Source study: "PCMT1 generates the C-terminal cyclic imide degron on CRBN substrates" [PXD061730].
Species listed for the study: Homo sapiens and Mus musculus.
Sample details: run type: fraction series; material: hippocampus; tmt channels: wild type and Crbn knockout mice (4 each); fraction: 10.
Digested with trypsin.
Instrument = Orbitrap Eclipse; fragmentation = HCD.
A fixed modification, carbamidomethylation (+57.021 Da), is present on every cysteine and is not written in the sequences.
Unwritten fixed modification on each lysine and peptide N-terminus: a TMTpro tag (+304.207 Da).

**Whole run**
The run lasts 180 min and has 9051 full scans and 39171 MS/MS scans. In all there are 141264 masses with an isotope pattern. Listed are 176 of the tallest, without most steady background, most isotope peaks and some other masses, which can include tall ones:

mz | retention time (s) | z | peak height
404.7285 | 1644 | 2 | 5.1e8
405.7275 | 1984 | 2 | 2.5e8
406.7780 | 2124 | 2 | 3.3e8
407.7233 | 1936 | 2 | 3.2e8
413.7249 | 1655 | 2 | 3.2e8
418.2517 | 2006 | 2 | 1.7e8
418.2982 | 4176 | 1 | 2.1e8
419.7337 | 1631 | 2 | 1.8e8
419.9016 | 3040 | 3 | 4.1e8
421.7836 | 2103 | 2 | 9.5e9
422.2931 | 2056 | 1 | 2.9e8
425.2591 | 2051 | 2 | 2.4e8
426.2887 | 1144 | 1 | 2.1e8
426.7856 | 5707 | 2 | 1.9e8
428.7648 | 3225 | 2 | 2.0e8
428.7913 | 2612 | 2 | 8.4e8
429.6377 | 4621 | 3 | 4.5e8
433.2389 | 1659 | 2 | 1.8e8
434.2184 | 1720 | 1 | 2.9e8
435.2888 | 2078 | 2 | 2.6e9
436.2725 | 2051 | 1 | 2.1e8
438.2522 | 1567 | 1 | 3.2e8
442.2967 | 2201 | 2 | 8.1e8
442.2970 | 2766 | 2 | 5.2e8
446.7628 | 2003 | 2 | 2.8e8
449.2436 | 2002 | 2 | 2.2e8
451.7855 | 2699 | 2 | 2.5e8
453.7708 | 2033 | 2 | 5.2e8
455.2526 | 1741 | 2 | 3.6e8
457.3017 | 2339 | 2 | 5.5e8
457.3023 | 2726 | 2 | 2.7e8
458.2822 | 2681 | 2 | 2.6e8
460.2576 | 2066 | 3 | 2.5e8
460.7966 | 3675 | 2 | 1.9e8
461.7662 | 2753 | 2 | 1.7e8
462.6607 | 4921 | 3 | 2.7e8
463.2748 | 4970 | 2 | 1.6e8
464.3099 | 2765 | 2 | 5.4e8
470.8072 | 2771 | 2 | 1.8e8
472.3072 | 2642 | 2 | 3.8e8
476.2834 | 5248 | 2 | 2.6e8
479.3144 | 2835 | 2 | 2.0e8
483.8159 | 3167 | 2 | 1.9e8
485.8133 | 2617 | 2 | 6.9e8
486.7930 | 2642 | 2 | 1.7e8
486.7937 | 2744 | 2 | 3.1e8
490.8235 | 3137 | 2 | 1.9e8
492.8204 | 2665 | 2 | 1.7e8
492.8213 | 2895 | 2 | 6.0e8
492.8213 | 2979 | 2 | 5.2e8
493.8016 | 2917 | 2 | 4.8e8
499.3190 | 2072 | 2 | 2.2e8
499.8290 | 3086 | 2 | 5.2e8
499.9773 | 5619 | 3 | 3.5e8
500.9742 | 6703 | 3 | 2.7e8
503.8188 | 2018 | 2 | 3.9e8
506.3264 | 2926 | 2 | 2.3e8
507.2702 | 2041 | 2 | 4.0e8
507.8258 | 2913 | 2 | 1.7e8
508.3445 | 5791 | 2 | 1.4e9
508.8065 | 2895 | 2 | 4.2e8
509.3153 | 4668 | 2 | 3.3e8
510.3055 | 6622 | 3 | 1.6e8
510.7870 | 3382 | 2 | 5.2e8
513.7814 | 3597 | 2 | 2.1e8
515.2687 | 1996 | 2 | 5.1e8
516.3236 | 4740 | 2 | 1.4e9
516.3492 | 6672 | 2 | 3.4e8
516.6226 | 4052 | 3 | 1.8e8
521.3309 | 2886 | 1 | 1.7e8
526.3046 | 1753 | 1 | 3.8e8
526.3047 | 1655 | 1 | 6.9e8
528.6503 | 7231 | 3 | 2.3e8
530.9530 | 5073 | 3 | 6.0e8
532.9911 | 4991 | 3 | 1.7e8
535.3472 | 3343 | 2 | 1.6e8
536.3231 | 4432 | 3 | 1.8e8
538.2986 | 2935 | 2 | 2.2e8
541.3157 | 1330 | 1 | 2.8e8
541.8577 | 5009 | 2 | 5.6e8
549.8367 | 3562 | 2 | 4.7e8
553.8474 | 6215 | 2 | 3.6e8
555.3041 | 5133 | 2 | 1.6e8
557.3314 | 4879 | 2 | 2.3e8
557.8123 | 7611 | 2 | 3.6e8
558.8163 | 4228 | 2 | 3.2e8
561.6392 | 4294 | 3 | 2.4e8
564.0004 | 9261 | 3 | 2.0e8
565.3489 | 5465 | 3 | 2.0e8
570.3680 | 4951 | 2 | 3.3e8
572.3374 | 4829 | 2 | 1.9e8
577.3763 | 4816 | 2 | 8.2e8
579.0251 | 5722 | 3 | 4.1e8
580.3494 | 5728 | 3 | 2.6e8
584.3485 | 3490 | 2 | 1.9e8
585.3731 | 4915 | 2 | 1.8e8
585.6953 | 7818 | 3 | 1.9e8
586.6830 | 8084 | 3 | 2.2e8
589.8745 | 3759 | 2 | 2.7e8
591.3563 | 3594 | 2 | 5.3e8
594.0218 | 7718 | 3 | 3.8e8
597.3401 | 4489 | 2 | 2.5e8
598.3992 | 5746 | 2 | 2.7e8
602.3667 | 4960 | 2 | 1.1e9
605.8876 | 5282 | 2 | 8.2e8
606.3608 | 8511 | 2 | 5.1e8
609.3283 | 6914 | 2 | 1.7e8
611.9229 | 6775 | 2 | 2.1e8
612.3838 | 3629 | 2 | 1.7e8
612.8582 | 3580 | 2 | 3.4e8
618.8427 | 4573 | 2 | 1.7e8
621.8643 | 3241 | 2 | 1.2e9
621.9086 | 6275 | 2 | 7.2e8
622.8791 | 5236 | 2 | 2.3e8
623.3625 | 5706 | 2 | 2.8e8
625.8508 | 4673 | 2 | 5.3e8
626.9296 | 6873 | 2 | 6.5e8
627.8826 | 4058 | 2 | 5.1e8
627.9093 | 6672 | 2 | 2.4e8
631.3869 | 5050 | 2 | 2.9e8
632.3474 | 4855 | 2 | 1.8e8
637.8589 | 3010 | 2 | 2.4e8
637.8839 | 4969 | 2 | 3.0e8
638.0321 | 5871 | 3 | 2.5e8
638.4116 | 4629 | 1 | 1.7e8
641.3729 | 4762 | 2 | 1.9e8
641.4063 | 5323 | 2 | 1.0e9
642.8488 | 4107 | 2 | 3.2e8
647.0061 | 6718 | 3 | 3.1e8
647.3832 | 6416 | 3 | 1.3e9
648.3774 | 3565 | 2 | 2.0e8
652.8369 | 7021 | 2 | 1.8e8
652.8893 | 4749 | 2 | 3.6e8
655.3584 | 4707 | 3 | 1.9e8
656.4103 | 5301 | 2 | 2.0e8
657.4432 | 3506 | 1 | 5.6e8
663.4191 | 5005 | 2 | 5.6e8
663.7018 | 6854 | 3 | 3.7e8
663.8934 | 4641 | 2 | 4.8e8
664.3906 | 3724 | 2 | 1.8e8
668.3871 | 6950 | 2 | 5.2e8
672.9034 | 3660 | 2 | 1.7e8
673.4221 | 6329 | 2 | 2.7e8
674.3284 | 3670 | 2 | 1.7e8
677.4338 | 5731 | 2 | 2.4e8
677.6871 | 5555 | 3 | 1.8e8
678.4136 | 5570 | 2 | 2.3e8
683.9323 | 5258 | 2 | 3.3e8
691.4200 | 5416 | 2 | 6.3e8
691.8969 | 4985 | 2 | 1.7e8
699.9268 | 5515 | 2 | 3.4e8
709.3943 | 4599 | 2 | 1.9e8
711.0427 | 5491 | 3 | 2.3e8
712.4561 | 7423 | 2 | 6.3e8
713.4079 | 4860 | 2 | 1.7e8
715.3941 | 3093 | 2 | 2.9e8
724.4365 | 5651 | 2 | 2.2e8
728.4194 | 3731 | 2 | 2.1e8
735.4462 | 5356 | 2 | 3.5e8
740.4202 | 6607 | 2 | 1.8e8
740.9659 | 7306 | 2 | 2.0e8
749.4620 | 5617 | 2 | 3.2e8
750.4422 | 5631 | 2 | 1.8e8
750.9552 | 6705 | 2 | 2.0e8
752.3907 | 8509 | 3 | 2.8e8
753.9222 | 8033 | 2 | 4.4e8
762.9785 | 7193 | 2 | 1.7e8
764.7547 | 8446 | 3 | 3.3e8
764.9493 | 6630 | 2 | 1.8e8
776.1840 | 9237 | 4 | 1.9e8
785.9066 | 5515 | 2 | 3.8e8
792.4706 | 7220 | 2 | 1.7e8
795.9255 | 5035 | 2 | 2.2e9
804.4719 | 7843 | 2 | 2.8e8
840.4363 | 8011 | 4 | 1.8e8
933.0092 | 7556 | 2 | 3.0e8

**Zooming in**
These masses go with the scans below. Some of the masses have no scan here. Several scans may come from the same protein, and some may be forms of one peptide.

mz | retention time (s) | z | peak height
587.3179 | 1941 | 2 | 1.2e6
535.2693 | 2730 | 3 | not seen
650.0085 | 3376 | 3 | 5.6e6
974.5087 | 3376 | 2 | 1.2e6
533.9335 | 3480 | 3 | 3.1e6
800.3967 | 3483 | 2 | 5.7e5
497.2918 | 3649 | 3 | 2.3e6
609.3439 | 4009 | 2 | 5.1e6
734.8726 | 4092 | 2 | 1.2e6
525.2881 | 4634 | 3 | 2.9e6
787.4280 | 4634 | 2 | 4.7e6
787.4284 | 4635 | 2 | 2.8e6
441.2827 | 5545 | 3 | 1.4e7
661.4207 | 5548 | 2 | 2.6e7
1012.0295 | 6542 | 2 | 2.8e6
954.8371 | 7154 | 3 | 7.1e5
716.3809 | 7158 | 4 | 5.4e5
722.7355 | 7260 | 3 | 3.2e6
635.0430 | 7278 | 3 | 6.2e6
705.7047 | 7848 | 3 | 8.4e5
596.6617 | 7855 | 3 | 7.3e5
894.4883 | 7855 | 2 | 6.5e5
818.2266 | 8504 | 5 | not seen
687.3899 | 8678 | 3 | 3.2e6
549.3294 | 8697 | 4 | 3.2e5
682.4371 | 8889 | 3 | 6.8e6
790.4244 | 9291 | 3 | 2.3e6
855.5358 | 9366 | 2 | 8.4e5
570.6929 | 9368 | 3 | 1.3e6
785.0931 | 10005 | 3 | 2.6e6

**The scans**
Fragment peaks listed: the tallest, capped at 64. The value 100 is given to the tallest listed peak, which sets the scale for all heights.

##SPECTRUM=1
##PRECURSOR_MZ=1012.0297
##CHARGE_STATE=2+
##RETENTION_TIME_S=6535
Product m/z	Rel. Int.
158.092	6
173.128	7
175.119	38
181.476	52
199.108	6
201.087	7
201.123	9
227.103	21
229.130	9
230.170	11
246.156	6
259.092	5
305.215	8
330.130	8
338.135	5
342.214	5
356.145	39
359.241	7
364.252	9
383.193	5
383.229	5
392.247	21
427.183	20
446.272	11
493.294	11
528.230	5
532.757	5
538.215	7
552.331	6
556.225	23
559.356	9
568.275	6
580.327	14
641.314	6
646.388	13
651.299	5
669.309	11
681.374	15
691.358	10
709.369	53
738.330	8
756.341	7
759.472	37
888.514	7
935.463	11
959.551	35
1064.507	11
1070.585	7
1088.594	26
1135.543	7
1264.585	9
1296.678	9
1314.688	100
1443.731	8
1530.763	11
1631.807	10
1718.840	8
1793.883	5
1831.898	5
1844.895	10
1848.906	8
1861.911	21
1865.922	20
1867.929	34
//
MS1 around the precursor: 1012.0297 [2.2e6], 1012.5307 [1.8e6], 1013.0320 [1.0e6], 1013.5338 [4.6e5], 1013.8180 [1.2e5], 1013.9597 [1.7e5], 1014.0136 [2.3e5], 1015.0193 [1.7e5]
Peak identities: 1314.688: y12, 709.369: b4, 356.145: int EPE, 175.119: y1, 759.472: y7, 959.551: y9, 1088.594: y10, 556.225: int PEEAE, 392.247: b1, 227.103: int EP, 427.183: int PEEA, 681.374: a4, 580.327: b3, 646.388: y6, 493.294: b2, 446.272: y4, 1530.763: y14, 1064.507: b7, 935.463: b6, 669.309: int PEEAEL, 1631.807: y15, 691.358: b4-18, 1296.678: y12-18, 559.356: y5, 201.123: int LS, 229.130: y2-17, 1264.585: b9, 364.252: a1, 1443.731: y13, 330.130: int EEA, 305.215: cleaved tag, 888.514: y8, 1070.585: y10-18, 359.241: y3, 201.087: int EA, 1135.543: b8, 173.128: int LS-28, 158.092: y1-17, 199.108: int EP-28, 246.156: y2, 552.331: a3, 338.135: int EPE-18, 259.092: int EE, 342.214: y3-17
Call: STSEPEEAELSLSLAR [secure]

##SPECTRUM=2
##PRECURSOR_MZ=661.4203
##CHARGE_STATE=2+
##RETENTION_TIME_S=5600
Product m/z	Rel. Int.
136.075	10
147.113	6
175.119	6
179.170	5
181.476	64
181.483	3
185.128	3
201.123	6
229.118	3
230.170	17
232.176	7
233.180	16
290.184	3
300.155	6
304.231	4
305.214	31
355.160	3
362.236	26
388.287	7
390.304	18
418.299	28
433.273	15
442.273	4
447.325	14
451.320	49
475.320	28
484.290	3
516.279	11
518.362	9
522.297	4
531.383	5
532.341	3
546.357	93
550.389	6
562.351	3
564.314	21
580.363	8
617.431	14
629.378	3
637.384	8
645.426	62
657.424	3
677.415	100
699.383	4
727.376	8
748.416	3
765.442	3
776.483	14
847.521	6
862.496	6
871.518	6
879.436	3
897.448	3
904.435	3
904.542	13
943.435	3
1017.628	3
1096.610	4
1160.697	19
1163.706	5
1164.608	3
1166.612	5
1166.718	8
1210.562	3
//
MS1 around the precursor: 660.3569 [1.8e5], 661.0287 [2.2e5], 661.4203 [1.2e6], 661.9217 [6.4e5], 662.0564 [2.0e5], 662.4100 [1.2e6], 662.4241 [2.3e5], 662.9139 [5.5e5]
Peak identities: 677.415: y3, 546.357: b3, 645.426: b4, 451.320: y1, 305.214: cleaved tag, 475.320: b2, 362.236: b1, 617.431: a4, 776.483: y4, 447.325: a2, 518.362: a3, 580.363: y2, 871.518: b6, 847.521: y5, 562.351: y2-18, 185.128: int IA
Call: GIAVPEK [secure]

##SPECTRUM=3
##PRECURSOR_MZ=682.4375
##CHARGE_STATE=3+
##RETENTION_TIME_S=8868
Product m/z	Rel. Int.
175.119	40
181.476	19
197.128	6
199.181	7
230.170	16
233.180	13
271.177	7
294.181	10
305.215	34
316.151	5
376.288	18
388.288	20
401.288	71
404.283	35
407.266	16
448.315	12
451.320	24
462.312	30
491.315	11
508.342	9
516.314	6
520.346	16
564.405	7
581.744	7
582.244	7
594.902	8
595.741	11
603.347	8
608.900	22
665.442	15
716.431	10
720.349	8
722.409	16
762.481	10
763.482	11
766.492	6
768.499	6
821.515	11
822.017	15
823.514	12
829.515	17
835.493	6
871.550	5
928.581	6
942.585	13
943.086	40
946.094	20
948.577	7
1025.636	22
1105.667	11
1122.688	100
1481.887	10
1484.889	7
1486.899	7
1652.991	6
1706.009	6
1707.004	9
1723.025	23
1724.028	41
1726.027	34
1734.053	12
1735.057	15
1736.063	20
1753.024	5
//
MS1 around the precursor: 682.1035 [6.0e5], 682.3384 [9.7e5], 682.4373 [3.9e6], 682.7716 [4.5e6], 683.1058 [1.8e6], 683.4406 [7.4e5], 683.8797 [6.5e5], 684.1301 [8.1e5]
Peak identities: 1122.688: y10, 401.288: y3, 175.119: y1, 404.283: b1, 305.215: cleaved tag, 462.312: b3^2, 608.900: b6^2, 1025.636: y9, 376.288: a1, 829.515: y7, 407.266: int PPVI, 520.346: int PPVII, 665.442: b7^2, 822.017: y12^2 isotope, 491.315: b2, 821.515: y12^2, 1105.667: y10-17, 716.431: y6, 294.181: int PPV, 603.347: y5, 271.177: y2-17, 516.314: y4, 197.128: int PV, 928.581: y8, 316.151: int ISD
Call: VSKPPVIISDLIR [secure]

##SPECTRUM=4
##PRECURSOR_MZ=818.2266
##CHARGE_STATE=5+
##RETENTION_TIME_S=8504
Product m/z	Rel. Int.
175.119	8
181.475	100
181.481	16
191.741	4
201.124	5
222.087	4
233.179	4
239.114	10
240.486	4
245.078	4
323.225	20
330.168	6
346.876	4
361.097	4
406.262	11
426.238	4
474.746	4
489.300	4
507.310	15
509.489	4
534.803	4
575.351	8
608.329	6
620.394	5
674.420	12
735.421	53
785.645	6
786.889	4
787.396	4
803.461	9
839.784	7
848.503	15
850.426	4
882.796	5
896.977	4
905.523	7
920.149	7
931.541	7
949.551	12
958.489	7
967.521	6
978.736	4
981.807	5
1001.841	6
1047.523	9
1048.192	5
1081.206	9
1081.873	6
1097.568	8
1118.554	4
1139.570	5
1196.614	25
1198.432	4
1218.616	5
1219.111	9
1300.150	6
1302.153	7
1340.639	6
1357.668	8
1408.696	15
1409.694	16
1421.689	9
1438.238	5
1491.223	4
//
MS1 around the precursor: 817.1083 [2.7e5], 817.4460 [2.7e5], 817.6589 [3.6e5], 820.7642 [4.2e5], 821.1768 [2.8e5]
Peak identities: no assignments
Call: none found

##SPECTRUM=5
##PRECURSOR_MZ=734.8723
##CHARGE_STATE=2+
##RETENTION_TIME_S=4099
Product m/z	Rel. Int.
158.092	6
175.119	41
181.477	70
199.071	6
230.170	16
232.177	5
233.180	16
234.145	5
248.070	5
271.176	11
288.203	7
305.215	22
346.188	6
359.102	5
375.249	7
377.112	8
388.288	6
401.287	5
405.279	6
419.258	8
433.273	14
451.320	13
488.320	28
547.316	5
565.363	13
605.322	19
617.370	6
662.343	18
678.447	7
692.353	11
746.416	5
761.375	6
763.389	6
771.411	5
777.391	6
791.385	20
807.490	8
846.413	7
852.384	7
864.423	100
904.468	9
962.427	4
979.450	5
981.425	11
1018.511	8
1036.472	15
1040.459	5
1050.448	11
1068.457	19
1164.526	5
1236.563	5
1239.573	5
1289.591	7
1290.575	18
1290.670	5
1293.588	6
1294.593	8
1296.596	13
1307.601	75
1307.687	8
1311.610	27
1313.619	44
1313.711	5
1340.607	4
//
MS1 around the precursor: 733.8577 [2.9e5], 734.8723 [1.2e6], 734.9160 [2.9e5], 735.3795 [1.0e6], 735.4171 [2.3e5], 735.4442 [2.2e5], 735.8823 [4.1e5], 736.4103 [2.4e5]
Peak identities: 864.423: y7, 175.119: y1, 488.320: y4, 305.215: cleaved tag, 605.322: b3, 1068.457: b7, 1036.472: y9, 433.273: b1, 981.425: b6, 692.353: b4, 1050.448: b7-18, 271.176: y2-17, 377.112: int SCE, 288.203: y2, 846.413: y7-18, 852.384: b5, 158.092: y1-17, 777.391: y6, 405.279: a1, 1040.459: a7, 979.450: y8, 1164.526: b8-17, 359.102: int SCE-18, 401.287: y3, 962.427: y8-17
Call: QGDSCESIIR [secure]

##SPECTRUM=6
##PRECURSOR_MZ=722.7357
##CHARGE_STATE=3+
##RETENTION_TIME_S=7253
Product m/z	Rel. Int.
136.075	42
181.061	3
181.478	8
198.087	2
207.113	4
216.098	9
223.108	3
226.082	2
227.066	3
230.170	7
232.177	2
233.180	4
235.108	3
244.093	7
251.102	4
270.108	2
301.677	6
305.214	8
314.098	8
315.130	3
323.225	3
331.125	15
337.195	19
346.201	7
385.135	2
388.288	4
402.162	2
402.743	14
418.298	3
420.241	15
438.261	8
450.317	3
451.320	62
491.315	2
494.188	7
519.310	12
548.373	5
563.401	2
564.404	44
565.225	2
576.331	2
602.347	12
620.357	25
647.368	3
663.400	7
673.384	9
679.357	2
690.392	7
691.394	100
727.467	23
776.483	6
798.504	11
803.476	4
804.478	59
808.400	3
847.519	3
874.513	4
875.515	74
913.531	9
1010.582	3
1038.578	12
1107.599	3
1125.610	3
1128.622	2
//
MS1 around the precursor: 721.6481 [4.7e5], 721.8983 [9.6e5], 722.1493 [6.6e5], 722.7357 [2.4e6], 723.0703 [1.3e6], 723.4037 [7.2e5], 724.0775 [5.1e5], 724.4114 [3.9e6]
Peak identities: 691.394: b4, 875.515: b6, 451.320: y1, 804.478: b5, 564.404: y2, 136.075: immonium Y, 620.357: b3, 727.467: y3, 420.241: b1, 331.125: int SQD, 602.347: b3-18, 1038.578: b7, 519.310: b2, 798.504: y4, 673.384: b4-18, 913.531: y5, 216.098: int SQ, 305.214: cleaved tag, 244.093: int QD, 494.188: int YSQD, 663.400: a4, 776.483: a5, 207.113: int AY-28, 251.102: int YS, 1010.582: a7, 315.130: int QDA, 847.519: a6, 223.108: int YS-28, 1125.610: b8, 1107.599: b8-18, 235.108: int AY, 1128.622: y7, 402.162: int SQDA, 491.315: a2, 198.087: int SQ-18
Call: DVTALAYSQDAYLK [secure]

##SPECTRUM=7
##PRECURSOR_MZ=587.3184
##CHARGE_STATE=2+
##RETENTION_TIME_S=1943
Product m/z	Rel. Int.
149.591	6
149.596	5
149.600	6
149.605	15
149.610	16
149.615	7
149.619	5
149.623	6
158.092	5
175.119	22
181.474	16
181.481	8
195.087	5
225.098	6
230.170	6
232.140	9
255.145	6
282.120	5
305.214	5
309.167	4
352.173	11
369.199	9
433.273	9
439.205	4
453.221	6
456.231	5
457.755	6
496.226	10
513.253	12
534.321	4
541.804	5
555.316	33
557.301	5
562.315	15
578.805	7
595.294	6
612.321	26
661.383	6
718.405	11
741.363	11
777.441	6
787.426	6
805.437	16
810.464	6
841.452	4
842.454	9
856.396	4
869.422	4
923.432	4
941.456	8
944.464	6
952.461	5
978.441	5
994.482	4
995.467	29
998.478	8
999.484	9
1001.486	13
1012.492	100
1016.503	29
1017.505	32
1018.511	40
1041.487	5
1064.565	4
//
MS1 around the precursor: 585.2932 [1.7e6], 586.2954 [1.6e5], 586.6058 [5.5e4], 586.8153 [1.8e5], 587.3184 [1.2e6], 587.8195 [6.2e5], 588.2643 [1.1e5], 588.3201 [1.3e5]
Peak identities: 612.321: y6, 175.119: y1, 805.437: b5, 562.315: b2, 513.253: y5, 352.173: y3-17, 741.363: y7, 718.405: b4, 496.226: y5-17, 232.140: y2, 369.199: y3, 433.273: b1, 578.805: p-17^2, 661.383: b3, 787.426: b5-18, 595.294: y6-17, 777.441: a5, 456.231: y4, 282.120: int GSH, 305.214: cleaved tag, 158.092: y1-17, 439.205: y4-17, 534.321: a2
Call: QEVGSHGR [secure]

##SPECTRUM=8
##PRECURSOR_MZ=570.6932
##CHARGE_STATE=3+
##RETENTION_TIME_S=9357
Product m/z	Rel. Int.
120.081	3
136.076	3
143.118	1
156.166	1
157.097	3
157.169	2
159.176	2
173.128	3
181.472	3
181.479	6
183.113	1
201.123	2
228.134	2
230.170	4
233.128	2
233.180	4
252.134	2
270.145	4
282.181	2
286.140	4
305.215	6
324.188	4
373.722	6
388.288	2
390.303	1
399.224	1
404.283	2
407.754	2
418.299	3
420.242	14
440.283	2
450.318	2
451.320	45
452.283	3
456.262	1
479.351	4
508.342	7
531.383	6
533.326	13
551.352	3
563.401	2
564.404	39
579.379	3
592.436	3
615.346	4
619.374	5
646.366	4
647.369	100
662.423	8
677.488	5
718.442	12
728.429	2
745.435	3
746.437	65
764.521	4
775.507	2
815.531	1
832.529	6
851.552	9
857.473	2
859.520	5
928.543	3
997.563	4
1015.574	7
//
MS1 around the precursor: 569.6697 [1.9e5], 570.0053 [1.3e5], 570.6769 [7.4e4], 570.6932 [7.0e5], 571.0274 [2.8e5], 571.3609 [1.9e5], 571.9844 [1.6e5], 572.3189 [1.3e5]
Peak identities: 647.369: b3, 746.437: b4, 451.320: y1, 564.404: y2, 420.242: b1, 533.326: b2, 718.442: a4, 851.552: y5, 1015.574: b7-18, 305.215: cleaved tag, 859.520: b5, 619.374: a3, 677.488: y3, 764.521: y4, 928.543: b6-18, 173.128: int IS-28, 201.123: int IS, 440.283: int LNVI, 728.429: b4-18, 228.134: int LN, 183.113: int IS-18
Call: DLNVISSLLK [secure]

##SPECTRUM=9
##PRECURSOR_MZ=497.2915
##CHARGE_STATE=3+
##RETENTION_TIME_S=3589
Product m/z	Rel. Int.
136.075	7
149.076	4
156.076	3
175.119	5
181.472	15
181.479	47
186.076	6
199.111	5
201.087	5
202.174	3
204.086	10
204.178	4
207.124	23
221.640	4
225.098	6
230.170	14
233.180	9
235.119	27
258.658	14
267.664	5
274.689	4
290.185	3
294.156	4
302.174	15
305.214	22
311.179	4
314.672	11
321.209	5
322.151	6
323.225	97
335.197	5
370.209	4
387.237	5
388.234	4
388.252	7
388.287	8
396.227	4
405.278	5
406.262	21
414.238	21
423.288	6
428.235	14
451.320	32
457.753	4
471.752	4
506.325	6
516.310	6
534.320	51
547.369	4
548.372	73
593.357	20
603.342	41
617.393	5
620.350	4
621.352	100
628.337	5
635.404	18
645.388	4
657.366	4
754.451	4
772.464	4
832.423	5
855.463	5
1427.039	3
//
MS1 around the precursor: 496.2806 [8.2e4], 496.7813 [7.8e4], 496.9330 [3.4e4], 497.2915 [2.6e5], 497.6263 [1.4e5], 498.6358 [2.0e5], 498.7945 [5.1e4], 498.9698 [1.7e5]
Peak identities: 621.352: b3, 548.372: y2, 534.320: b2, 603.342: b3-18, 451.320: y1, 235.119: int PH, 207.124: int PH-28, 305.214: cleaved tag, 406.262: b1, 593.357: a3, 635.404: y3, 428.235: b5^2, 322.151: int SPH, 225.098: int HS, 516.310: b2-18, 506.325: a2, 855.463: b5, 617.393: y3-18, 754.451: y4-18, 471.752: b6^2, 772.464: y4, 274.689: y2^2
Call: TQSPHSPK [secure]

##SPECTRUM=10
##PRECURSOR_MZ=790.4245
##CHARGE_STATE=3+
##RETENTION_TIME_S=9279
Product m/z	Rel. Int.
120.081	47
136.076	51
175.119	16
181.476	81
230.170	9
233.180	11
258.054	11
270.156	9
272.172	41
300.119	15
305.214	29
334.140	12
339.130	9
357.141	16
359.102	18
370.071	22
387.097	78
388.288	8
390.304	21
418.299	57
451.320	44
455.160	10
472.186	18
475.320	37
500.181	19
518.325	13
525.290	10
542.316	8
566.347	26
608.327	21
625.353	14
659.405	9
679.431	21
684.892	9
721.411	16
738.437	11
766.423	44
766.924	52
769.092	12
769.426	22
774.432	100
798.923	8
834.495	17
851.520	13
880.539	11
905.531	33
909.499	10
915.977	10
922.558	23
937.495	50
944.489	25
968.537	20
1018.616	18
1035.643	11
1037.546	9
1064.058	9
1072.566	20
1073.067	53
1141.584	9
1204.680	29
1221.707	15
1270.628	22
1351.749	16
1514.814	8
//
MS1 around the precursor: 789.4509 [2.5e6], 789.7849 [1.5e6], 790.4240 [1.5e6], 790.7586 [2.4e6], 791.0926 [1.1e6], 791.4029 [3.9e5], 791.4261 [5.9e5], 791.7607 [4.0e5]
Peak identities: 774.432: b5, 418.299: b1, 136.076: immonium Y, 937.495: b6, 120.081: immonium F, 272.172: y2, 475.320: b2, 305.214: cleaved tag, 922.558: y8-64, 769.426: p-64^3 isotope, 1270.628: b9, 390.304: a1, 175.119: y1, 357.141: int GPSD, 300.119: int PSD, 1221.707: y11-64, 625.353: y5-64, 851.520: y7-64, 334.140: int FGE, 769.092: p-64^3, 1035.643: y9-64, 738.437: y6-64, 909.499: a6, 525.290: y4-17, 1141.584: b8, 659.405: b4, 542.316: y4
Call: LGPSDYFGEIALLM(ox)NRPR [secure]

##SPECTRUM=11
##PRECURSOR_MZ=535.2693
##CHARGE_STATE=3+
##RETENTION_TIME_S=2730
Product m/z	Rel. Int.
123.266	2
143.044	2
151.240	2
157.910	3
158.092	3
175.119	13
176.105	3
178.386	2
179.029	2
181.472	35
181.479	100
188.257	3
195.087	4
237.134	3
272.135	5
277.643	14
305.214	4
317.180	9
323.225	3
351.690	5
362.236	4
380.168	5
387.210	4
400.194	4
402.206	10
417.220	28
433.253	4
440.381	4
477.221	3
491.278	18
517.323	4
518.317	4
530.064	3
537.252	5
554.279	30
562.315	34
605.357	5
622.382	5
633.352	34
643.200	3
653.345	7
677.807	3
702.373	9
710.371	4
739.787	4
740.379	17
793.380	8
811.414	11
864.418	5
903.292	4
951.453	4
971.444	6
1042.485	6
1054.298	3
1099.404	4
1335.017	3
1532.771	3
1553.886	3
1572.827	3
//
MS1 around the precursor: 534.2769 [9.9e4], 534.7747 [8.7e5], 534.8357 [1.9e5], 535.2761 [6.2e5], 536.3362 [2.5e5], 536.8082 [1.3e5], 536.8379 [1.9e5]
Peak identities: 562.315: b3, 633.352: b4, 554.279: y5, 417.220: y4, 491.278: b2, 740.379: y7, 277.643: y5^2, 175.119: y1, 811.414: y8, 793.380: b5, 653.345: y6, 971.444: y9, 1042.485: y10, 605.357: a4, 537.252: y5-17, 272.135: y2-17, 864.418: b6, 380.168: int HGAN, 305.214: cleaved tag, 951.453: b7, 400.194: y4-17, 362.236: b1, 195.087: int HG, 158.092: y1-17, 477.221: y9-18^2, 237.134: int VH
Call: GEAACASVHGANR [secure]

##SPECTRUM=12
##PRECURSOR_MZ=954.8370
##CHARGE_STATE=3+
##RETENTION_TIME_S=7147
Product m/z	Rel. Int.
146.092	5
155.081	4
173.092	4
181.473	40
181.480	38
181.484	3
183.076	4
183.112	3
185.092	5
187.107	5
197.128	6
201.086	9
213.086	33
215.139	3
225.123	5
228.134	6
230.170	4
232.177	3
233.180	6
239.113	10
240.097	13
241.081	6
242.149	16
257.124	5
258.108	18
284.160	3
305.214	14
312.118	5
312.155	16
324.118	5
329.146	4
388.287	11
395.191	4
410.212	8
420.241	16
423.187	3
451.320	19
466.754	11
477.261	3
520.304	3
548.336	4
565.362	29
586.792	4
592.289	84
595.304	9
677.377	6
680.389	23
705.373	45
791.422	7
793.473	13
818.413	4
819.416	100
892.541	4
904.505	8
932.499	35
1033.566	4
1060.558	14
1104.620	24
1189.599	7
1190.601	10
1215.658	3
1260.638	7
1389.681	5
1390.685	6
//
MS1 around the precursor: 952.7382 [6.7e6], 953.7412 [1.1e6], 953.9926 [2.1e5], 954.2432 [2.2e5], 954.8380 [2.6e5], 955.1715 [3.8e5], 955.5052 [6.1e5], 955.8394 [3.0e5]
Peak identities: 819.416: b5, 592.289: b3, 705.373: b4, 932.499: b6, 213.086: int PD, 565.362: y2, 1104.620: y7, 680.389: y3, 451.320: y1, 258.108: int QE, 242.149: int LQ, 420.241: b1, 312.155: int PDV, 1060.558: b7, 305.214: cleaved tag, 240.097: int QE-18, 793.473: y4, 1190.601: b8 isotope, 201.086: int EA, 904.505: a6, 1260.638: b9, 791.422: a5, 1189.599: b8, 677.377: a4, 1390.685: b10 isotope, 228.134: int IN, 1389.681: b10, 185.092: int PD-28, 257.124: int QQ, 892.541: y5, 329.146: int QEA, 548.336: y2-17, 173.092: int EA-28, 183.076: int EA-18, 1215.658: y8-17, 477.261: b2
Call: N(deam)GDINLQEAEIQQPDVLDNK [secure]

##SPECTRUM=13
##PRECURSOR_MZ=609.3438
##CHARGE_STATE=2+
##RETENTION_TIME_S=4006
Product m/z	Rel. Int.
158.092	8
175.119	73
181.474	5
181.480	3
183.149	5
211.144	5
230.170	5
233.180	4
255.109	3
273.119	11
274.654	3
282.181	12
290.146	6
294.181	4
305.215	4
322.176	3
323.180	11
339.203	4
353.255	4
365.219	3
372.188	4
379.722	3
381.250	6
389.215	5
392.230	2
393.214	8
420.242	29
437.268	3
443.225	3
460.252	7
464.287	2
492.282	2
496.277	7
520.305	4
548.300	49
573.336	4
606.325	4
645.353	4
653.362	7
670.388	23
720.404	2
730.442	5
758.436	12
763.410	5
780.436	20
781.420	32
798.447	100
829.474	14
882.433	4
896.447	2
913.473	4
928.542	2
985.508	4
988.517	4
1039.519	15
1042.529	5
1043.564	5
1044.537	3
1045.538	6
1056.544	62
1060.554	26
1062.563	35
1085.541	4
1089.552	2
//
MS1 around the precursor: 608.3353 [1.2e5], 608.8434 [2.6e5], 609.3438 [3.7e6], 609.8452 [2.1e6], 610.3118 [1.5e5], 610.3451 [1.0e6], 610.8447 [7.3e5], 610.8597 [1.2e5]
Peak identities: 798.447: y7, 175.119: y1, 548.300: b2, 781.420: y7-17, 420.242: b1, 670.388: y6, 780.436: y7-18, 829.474: b5, 758.436: b4, 282.181: int PLA, 273.119: y2-17, 158.092: y1-17, 460.252: y4, 653.362: y6-17, 496.277: int PLAVD, 381.250: int PLAV, 290.146: y2, 211.144: int PL, 1043.564: b7, 183.149: int PL-28, 389.215: y3, 730.442: a4, 520.305: a2, 573.336: y5, 372.188: y3-17, 645.353: b3, 339.203: int QPL, 305.215: cleaved tag, 443.225: y4-17, 928.542: b6
Call: DQPLAVDR [secure]

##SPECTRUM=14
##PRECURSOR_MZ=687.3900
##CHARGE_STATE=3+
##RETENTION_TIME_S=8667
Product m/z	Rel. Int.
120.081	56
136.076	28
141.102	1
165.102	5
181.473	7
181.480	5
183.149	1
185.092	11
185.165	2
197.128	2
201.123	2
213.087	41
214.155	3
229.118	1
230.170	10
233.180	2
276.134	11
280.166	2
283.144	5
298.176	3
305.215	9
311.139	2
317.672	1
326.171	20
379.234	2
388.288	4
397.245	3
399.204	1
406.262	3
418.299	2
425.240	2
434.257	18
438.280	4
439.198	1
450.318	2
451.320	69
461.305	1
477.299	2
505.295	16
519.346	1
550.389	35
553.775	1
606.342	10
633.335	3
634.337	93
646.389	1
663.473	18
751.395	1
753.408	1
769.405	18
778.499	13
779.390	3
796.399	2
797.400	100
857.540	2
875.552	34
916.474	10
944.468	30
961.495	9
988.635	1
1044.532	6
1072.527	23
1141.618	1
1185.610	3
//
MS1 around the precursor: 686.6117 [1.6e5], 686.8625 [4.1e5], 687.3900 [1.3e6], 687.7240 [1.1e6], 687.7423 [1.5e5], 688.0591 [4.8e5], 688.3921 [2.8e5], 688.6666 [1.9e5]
Peak identities: 797.400: b4, 634.337: b3, 451.320: y1, 120.081: immonium F, 213.087: int PD, 550.389: y2, 875.552: y5, 944.468: b5, 136.076: immonium Y, 1072.527: b6, 326.171: int LPD, 434.257: b1, 663.473: y3, 769.405: a4, 505.295: b2, 778.499: y4, 276.134: int FQ, 185.092: int PD-28, 606.342: a3, 916.474: a5, 305.215: cleaved tag, 1044.532: a6, 283.144: int YF-28, 438.280: y5^2, 406.262: a1, 779.390: b4-18, 1185.610: b7, 311.139: int YF, 477.299: a2, 201.123: int DL-28, 425.240: int PDLV, 857.540: y5-18, 229.118: int DL, 988.635: y6, 439.198: int YFQ
Call: EAEYFQLPDLVK [secure]

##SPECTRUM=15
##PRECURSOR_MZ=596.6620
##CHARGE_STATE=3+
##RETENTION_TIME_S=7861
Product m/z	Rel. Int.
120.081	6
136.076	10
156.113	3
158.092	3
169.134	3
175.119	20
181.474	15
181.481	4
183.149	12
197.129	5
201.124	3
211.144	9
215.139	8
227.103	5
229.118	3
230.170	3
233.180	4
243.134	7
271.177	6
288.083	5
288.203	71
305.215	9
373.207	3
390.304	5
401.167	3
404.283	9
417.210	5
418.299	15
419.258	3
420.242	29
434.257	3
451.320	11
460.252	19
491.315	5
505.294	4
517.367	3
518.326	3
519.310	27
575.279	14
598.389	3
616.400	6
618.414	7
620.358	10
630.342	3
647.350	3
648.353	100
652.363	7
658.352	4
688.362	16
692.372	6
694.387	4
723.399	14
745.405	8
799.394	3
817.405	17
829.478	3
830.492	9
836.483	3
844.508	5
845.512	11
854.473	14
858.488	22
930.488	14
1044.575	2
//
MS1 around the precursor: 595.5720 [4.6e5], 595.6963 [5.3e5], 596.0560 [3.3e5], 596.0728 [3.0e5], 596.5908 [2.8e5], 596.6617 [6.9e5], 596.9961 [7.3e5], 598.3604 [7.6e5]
Peak identities: 648.353: b3, 288.203: y2, 420.242: b1, 519.310: b2, 858.488: b5, 175.119: y1, 460.252: y4, 817.405: y7, 688.362: y6, 575.279: y5, 930.488: y8, 183.149: int PL-28, 620.358: a3, 305.215: cleaved tag, 830.492: a5, 211.144: int PL, 215.139: int LE-28, 745.405: b4, 243.134: int LE, 271.177: y2-17, 288.083: int DGD, 491.315: a2, 227.103: int EP, 401.167: int IDGD, 799.394: y7-18, 201.124: int VE-28, 158.092: y1-17, 630.342: b3-18, 229.118: int VE
Call: DVEPLLEIDGDIR [secure]

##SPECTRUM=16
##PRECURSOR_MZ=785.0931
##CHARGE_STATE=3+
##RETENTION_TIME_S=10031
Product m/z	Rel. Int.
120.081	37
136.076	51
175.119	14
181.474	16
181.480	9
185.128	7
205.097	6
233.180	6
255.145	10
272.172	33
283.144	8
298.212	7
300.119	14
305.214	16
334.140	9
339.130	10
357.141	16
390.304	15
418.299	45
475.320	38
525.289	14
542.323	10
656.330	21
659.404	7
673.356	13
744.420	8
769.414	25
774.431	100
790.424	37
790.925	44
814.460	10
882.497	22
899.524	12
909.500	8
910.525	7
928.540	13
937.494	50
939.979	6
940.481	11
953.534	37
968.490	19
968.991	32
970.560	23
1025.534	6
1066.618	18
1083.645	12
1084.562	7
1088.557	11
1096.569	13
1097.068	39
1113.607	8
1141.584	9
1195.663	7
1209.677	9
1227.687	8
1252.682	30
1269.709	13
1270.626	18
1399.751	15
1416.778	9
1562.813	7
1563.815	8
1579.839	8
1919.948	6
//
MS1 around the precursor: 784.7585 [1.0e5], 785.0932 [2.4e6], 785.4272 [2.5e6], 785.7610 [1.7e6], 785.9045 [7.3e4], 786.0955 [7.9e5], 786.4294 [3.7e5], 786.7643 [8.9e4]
Compared with scan 10, the neutral mass is about 15.99 Da lighter. The peaks in common include scan 10's b2, b4, b5, b6, b8, b9, y1 and y2.
Peak identities: 774.431: b5, 136.076: immonium Y, 937.494: b6, 418.299: b1, 790.925: y13^2 isotope, 475.320: b2, 790.424: y13^2, 953.534: y8-17, 120.081: immonium F, 272.172: y2, 968.991: y17^2 isotope, 1252.682: y11-17, 769.414: y6-17, 970.560: y8, 882.497: y7-17, 656.330: y5-17, 968.490: y17^2, 1066.618: y9-17, 1270.626: b9, 305.214: cleaved tag, 357.141: int GPSD, 390.304: a1, 1399.751: y12-17, 300.119: int PSD, 175.119: y1, 525.289: y4-17, 1269.709: y11, 673.356: y5, 1083.645: y9, 899.524: y7, 940.481: y16^2 isotope, 255.145: y2-17, 1416.778: y12, 1141.584: b8, 334.140: int FGE, 909.500: a6, 1579.839: y13, 1563.815: y13-17 isotope, 298.212: int IAL, 185.128: int IA, 1084.562: b7, 659.404: b4, 1562.813: y13-17, 1195.663: y10-17, 939.979: y16^2, 205.097: int FG
Call: LGPSDYFGEIALLMNRPR [secure]

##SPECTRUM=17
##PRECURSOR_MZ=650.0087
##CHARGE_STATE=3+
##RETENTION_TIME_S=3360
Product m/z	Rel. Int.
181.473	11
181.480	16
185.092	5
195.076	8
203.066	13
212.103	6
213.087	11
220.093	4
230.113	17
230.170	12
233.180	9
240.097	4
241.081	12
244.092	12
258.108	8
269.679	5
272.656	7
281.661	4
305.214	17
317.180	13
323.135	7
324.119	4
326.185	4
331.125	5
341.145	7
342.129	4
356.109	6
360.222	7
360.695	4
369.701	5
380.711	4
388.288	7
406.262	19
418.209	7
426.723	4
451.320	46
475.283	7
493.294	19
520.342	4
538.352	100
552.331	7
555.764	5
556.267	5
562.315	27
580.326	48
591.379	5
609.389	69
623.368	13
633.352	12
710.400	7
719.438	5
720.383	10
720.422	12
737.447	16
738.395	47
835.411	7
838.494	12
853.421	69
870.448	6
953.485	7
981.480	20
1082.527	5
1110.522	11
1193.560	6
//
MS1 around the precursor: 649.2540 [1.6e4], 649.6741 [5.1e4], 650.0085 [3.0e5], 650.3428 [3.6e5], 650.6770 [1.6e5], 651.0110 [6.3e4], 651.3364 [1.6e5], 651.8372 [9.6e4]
Peak identities: 538.352: y2, 853.421: b6, 609.389: y3, 580.326: b3, 738.395: b5, 451.320: y1, 562.315: b3-18, 981.480: b7, 493.294: b2, 406.262: b1, 230.113: int TQ, 305.214: cleaved tag, 737.447: y4, 203.066: int SD, 633.352: b4-18, 720.422: y4-17, 244.092: int DQ, 838.494: y5, 1110.522: b8, 720.383: b5-18, 258.108: int QE, 953.485: a7, 475.283: b2-18, 552.331: a3, 360.222: y4-18^2, 710.400: a5, 835.411: b6-18, 212.103: int TQ-18, 1193.560: b9-18, 331.125: int SDQ, 591.379: y3-18, 719.438: y4-18, 1082.527: a8, 269.679: y2^2, 520.342: y2-18, 240.097: int QE-18
Call: TSSASDQETQASK [secure]

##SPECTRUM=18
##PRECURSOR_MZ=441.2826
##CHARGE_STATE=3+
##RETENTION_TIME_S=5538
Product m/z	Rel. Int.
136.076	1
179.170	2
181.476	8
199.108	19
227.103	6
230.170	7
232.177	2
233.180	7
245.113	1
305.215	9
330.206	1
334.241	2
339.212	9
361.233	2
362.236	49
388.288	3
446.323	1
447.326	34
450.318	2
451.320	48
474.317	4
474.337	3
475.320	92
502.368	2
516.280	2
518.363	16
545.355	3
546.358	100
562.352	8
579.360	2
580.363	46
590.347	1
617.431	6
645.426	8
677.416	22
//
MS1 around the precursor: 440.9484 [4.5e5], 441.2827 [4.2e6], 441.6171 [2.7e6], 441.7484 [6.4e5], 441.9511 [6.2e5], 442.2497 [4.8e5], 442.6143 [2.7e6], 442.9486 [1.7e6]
The same neutral mass as scan 2, at another charge. Recurring here: that scan's b1, b2, b3, b4, y1, y2 and y3.
Peak identities: 546.358: b3, 475.320: b2, 362.236: b1, 451.320: y1, 580.363: y2, 447.326: a2, 677.416: y3, 199.108: int PE-28, 518.363: a3, 305.215: cleaved tag, 339.212: y3^2, 562.352: y2-18, 645.426: b4, 617.431: a4, 227.103: int PE, 334.241: a1, 330.206: y3-18^2
Call: GIAVPEK [probable]

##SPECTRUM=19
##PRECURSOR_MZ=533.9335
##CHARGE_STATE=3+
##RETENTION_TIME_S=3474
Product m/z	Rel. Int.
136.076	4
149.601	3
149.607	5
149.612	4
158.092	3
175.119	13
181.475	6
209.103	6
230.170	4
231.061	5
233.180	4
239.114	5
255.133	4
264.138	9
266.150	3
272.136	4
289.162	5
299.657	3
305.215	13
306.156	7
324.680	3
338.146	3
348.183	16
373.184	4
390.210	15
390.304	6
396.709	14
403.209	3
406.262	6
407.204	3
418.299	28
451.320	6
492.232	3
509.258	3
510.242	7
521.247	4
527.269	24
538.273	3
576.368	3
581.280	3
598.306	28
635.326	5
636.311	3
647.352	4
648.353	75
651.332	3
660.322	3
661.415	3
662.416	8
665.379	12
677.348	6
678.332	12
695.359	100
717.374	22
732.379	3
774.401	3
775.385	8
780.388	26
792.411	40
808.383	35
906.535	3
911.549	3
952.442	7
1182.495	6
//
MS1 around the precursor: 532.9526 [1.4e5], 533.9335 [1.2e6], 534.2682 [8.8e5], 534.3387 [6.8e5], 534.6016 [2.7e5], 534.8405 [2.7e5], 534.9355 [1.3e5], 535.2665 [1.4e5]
Peak identities: 695.359: y6, 648.353: b3, 792.411: y7, 808.383: b4, 598.306: y5, 418.299: b1, 780.388: a4, 527.269: y4, 348.183: y6^2, 390.210: y3, 396.709: y7^2, 175.119: y1, 305.215: cleaved tag, 678.332: y6-17, 264.138: y4^2, 775.385: y7-17, 952.442: y8, 510.242: y4-17, 306.156: int PAH, 209.103: int AH, 390.304: a1, 1182.495: y10, 677.348: y6-18, 289.162: y2, 239.114: int HT, 231.061: int DD, 255.133: y4-18^2, 521.247: int PAHTN, 272.136: y2-17, 373.184: y3-17, 774.401: y7-18, 299.657: y5^2, 407.204: int PAHT, 581.280: y5-17, 509.258: y4-18, 266.150: int PPA, 403.209: int PPAH, 158.092: y1-17
Call: LDDCPPAHTNR [secure]

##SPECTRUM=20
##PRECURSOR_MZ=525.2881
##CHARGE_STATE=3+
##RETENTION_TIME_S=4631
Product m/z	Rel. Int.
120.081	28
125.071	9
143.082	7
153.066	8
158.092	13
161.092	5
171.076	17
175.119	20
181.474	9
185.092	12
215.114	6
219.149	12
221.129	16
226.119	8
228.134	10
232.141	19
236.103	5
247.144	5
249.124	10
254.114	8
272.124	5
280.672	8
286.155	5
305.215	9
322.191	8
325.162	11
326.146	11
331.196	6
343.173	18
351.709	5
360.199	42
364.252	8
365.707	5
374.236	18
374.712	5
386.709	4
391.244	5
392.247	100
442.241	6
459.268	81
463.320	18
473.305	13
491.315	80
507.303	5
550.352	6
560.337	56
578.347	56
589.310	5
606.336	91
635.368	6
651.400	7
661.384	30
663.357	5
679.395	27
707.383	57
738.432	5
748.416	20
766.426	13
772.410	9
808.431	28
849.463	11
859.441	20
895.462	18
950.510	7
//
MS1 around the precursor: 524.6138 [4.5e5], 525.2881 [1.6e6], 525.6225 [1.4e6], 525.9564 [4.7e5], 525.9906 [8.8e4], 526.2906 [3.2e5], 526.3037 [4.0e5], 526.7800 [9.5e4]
Peak identities: 392.247: b1, 606.336: y5, 459.268: y4, 491.315: b2, 707.383: y6, 560.337: b3-18, 578.347: b3, 360.199: y3, 661.384: b4-18, 120.081: immonium F, 808.431: y7, 679.395: b4, 748.416: b5-18, 175.119: y1, 232.141: y2, 895.462: y8, 343.173: y3-17, 463.320: a2, 221.129: int TF-28, 158.092: y1-17, 766.426: b5, 473.305: b2-18, 219.149: int FV-28, 849.463: b6-18, 228.134: int VQ, 249.124: int TF, 305.215: cleaved tag, 364.252: a1, 950.510: b7-18, 651.400: a4, 442.241: y4-17, 550.352: a3, 215.114: y2-17, 589.310: y5-17, 247.144: int FV, 738.432: a5
Call: SVSTSTTFVQGR [secure]

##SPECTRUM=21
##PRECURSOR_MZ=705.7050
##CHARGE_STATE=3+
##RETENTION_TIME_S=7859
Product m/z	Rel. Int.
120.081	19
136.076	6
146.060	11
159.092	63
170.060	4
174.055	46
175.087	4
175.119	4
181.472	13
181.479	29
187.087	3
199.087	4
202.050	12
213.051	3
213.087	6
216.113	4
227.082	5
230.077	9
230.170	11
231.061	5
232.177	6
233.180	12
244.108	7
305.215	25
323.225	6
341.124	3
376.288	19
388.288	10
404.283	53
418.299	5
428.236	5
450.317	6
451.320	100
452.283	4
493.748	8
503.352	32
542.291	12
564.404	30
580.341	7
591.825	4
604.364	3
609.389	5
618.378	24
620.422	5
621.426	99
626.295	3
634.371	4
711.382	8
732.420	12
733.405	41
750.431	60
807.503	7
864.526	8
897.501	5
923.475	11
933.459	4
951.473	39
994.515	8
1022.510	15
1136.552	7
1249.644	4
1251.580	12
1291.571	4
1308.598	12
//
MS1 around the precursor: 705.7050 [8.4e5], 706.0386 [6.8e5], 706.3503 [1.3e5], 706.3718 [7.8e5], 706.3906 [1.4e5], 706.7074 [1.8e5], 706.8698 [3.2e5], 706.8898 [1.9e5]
Peak identities: 451.320: y1, 621.426: y3, 159.092: immonium W, 404.283: b1, 733.405: b4, 951.473: b5, 503.352: b2, 564.404: y2, 305.215: cleaved tag, 618.378: b3, 376.288: a1, 1022.510: b6, 1308.598: b9, 1251.580: b8, 923.475: a5, 230.077: int ND, 864.526: y5, 994.515: a6, 807.503: y4, 1136.552: b7, 244.108: int GW, 231.061: int DD, 1291.571: b9-17, 216.113: int GW-28, 933.459: b5-18
Call: VVDDW(diox)ANDGWGLK [probable]

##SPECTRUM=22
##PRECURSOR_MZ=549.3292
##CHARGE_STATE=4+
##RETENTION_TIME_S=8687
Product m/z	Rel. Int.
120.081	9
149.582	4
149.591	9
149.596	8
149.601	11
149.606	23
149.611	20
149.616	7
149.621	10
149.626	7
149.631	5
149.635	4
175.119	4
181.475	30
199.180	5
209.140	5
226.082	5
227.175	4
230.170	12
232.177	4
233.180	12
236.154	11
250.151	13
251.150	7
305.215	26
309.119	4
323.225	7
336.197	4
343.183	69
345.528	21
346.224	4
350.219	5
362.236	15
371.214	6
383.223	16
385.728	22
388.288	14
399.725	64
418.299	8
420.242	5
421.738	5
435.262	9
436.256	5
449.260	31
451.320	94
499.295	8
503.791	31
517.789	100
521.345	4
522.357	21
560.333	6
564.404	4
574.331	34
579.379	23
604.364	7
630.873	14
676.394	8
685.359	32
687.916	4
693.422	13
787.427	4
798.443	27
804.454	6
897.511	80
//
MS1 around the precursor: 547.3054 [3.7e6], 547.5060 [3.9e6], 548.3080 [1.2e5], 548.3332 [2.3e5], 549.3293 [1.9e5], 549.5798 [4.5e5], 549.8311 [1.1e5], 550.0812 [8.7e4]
Peak identities: 517.789: b7^2, 451.320: y1, 897.511: b6, 343.183: b4^2, 399.725: b5^2, 574.331: b8^2, 685.359: b4, 449.260: b6^2, 798.443: b5, 305.215: cleaved tag, 579.379: y3, 345.528: b7^3, 522.357: y2, 383.223: b8^3, 362.236: b1, 630.873: b9^2, 250.151: b2^2, 693.422: y4, 676.394: y4-17, 499.295: b2, 251.150: int HL, 804.454: y5-17, 199.180: int LL-28, 350.219: int IVH, 227.175: int LL
Call: GHADIVHLLLQNGAK [secure]

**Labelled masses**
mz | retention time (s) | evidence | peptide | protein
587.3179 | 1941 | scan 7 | QEVGSHGR | Sars1
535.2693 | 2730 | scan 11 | GEAACASVHGANR | Sdha
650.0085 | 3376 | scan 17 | TSSASDQETQASK | Cdc42bpb
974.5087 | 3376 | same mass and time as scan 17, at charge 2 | TSSASDQETQASK | Cdc42bpb
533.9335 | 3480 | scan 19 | LDDCPPAHTNR | Arhgap21
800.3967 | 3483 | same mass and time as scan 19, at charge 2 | LDDCPPAHTNR | Arhgap21
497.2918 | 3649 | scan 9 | TQSPHSPK | Arhgap21
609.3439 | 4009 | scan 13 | DQPLAVDR | Nos1
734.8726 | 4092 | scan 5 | QGDSCESIIR | Lars1
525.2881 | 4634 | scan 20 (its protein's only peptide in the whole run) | SVSTSTTFVQGR | Dnajb2 (rests on one peptide)
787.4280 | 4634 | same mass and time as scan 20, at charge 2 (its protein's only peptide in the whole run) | SVSTSTTFVQGR | Dnajb2 (rests on one peptide)
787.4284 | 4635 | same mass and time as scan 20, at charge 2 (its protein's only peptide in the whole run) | SVSTSTTFVQGR | Dnajb2 (rests on one peptide)
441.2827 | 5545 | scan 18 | GIAVPEK | Sars1
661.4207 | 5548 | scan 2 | GIAVPEK | Sars1
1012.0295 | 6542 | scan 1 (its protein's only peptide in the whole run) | STSEPEEAELSLSLAR | Lysmd2 (rests on one peptide)
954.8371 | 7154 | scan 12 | N(deam)GDINLQEAEIQQPDVLDNK | Arhgap21
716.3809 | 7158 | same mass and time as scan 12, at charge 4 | N(deam)GDINLQEAEIQQPDVLDNK | Arhgap21
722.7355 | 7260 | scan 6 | DVTALAYSQDAYLK | a variant or close relative of Arhgap21
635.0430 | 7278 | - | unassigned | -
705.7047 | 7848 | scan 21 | VVDDW(diox)ANDGWGLK | Canx
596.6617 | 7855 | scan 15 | DVEPLLEIDGDIR | KIDINS220
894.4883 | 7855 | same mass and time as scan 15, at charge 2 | DVEPLLEIDGDIR | KIDINS220
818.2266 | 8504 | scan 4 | unassigned | -
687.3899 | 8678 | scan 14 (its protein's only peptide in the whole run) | EAEYFQLPDLVK | Kctd16 (rests on one peptide)
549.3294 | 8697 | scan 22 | GHADIVHLLLQNGAK | KIDINS220
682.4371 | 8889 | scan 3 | VSKPPVIISDLIR | Nos1
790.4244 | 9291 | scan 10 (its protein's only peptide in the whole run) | LGPSDYFGEIALLM(ox)NRPR | Prkar1a (rests on one peptide)
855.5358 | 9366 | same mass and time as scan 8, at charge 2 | DLNVISSLLK | Arhgap21 (or a close relative)
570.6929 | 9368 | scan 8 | DLNVISSLLK | Arhgap21 (or a close relative)
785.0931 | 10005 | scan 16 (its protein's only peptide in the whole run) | LGPSDYFGEIALLMNRPR | Prkar1a (rests on one peptide)

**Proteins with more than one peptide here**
- Scans 2, 7 and 18: 2 peptides of Serine--tRNA ligase, cytoplasmic (Sars1, P26638). These scans cover residues 303-310 and 449-455 of its 512 residues.
- Scans 3 and 13: 2 peptides of Nitric oxide synthase 1 (Nos1, Q9Z0J4). These scans cover residues 36-48 and 144-151 of its 1429 residues.
- Scans 6, 8, 9, 12 and 19: 5 peptides of Rho GTPase-activating protein 21 (Arhgap21, Q6DFV3) or of its close relatives.
- Scans 15 and 22: 2 peptides of Kinase D-interacting substrate of 220 kDa (KIDINS220, Q9ULH0, Homo sapiens). These scans cover residues 148-162 and 1014-1026 of its 1771 residues.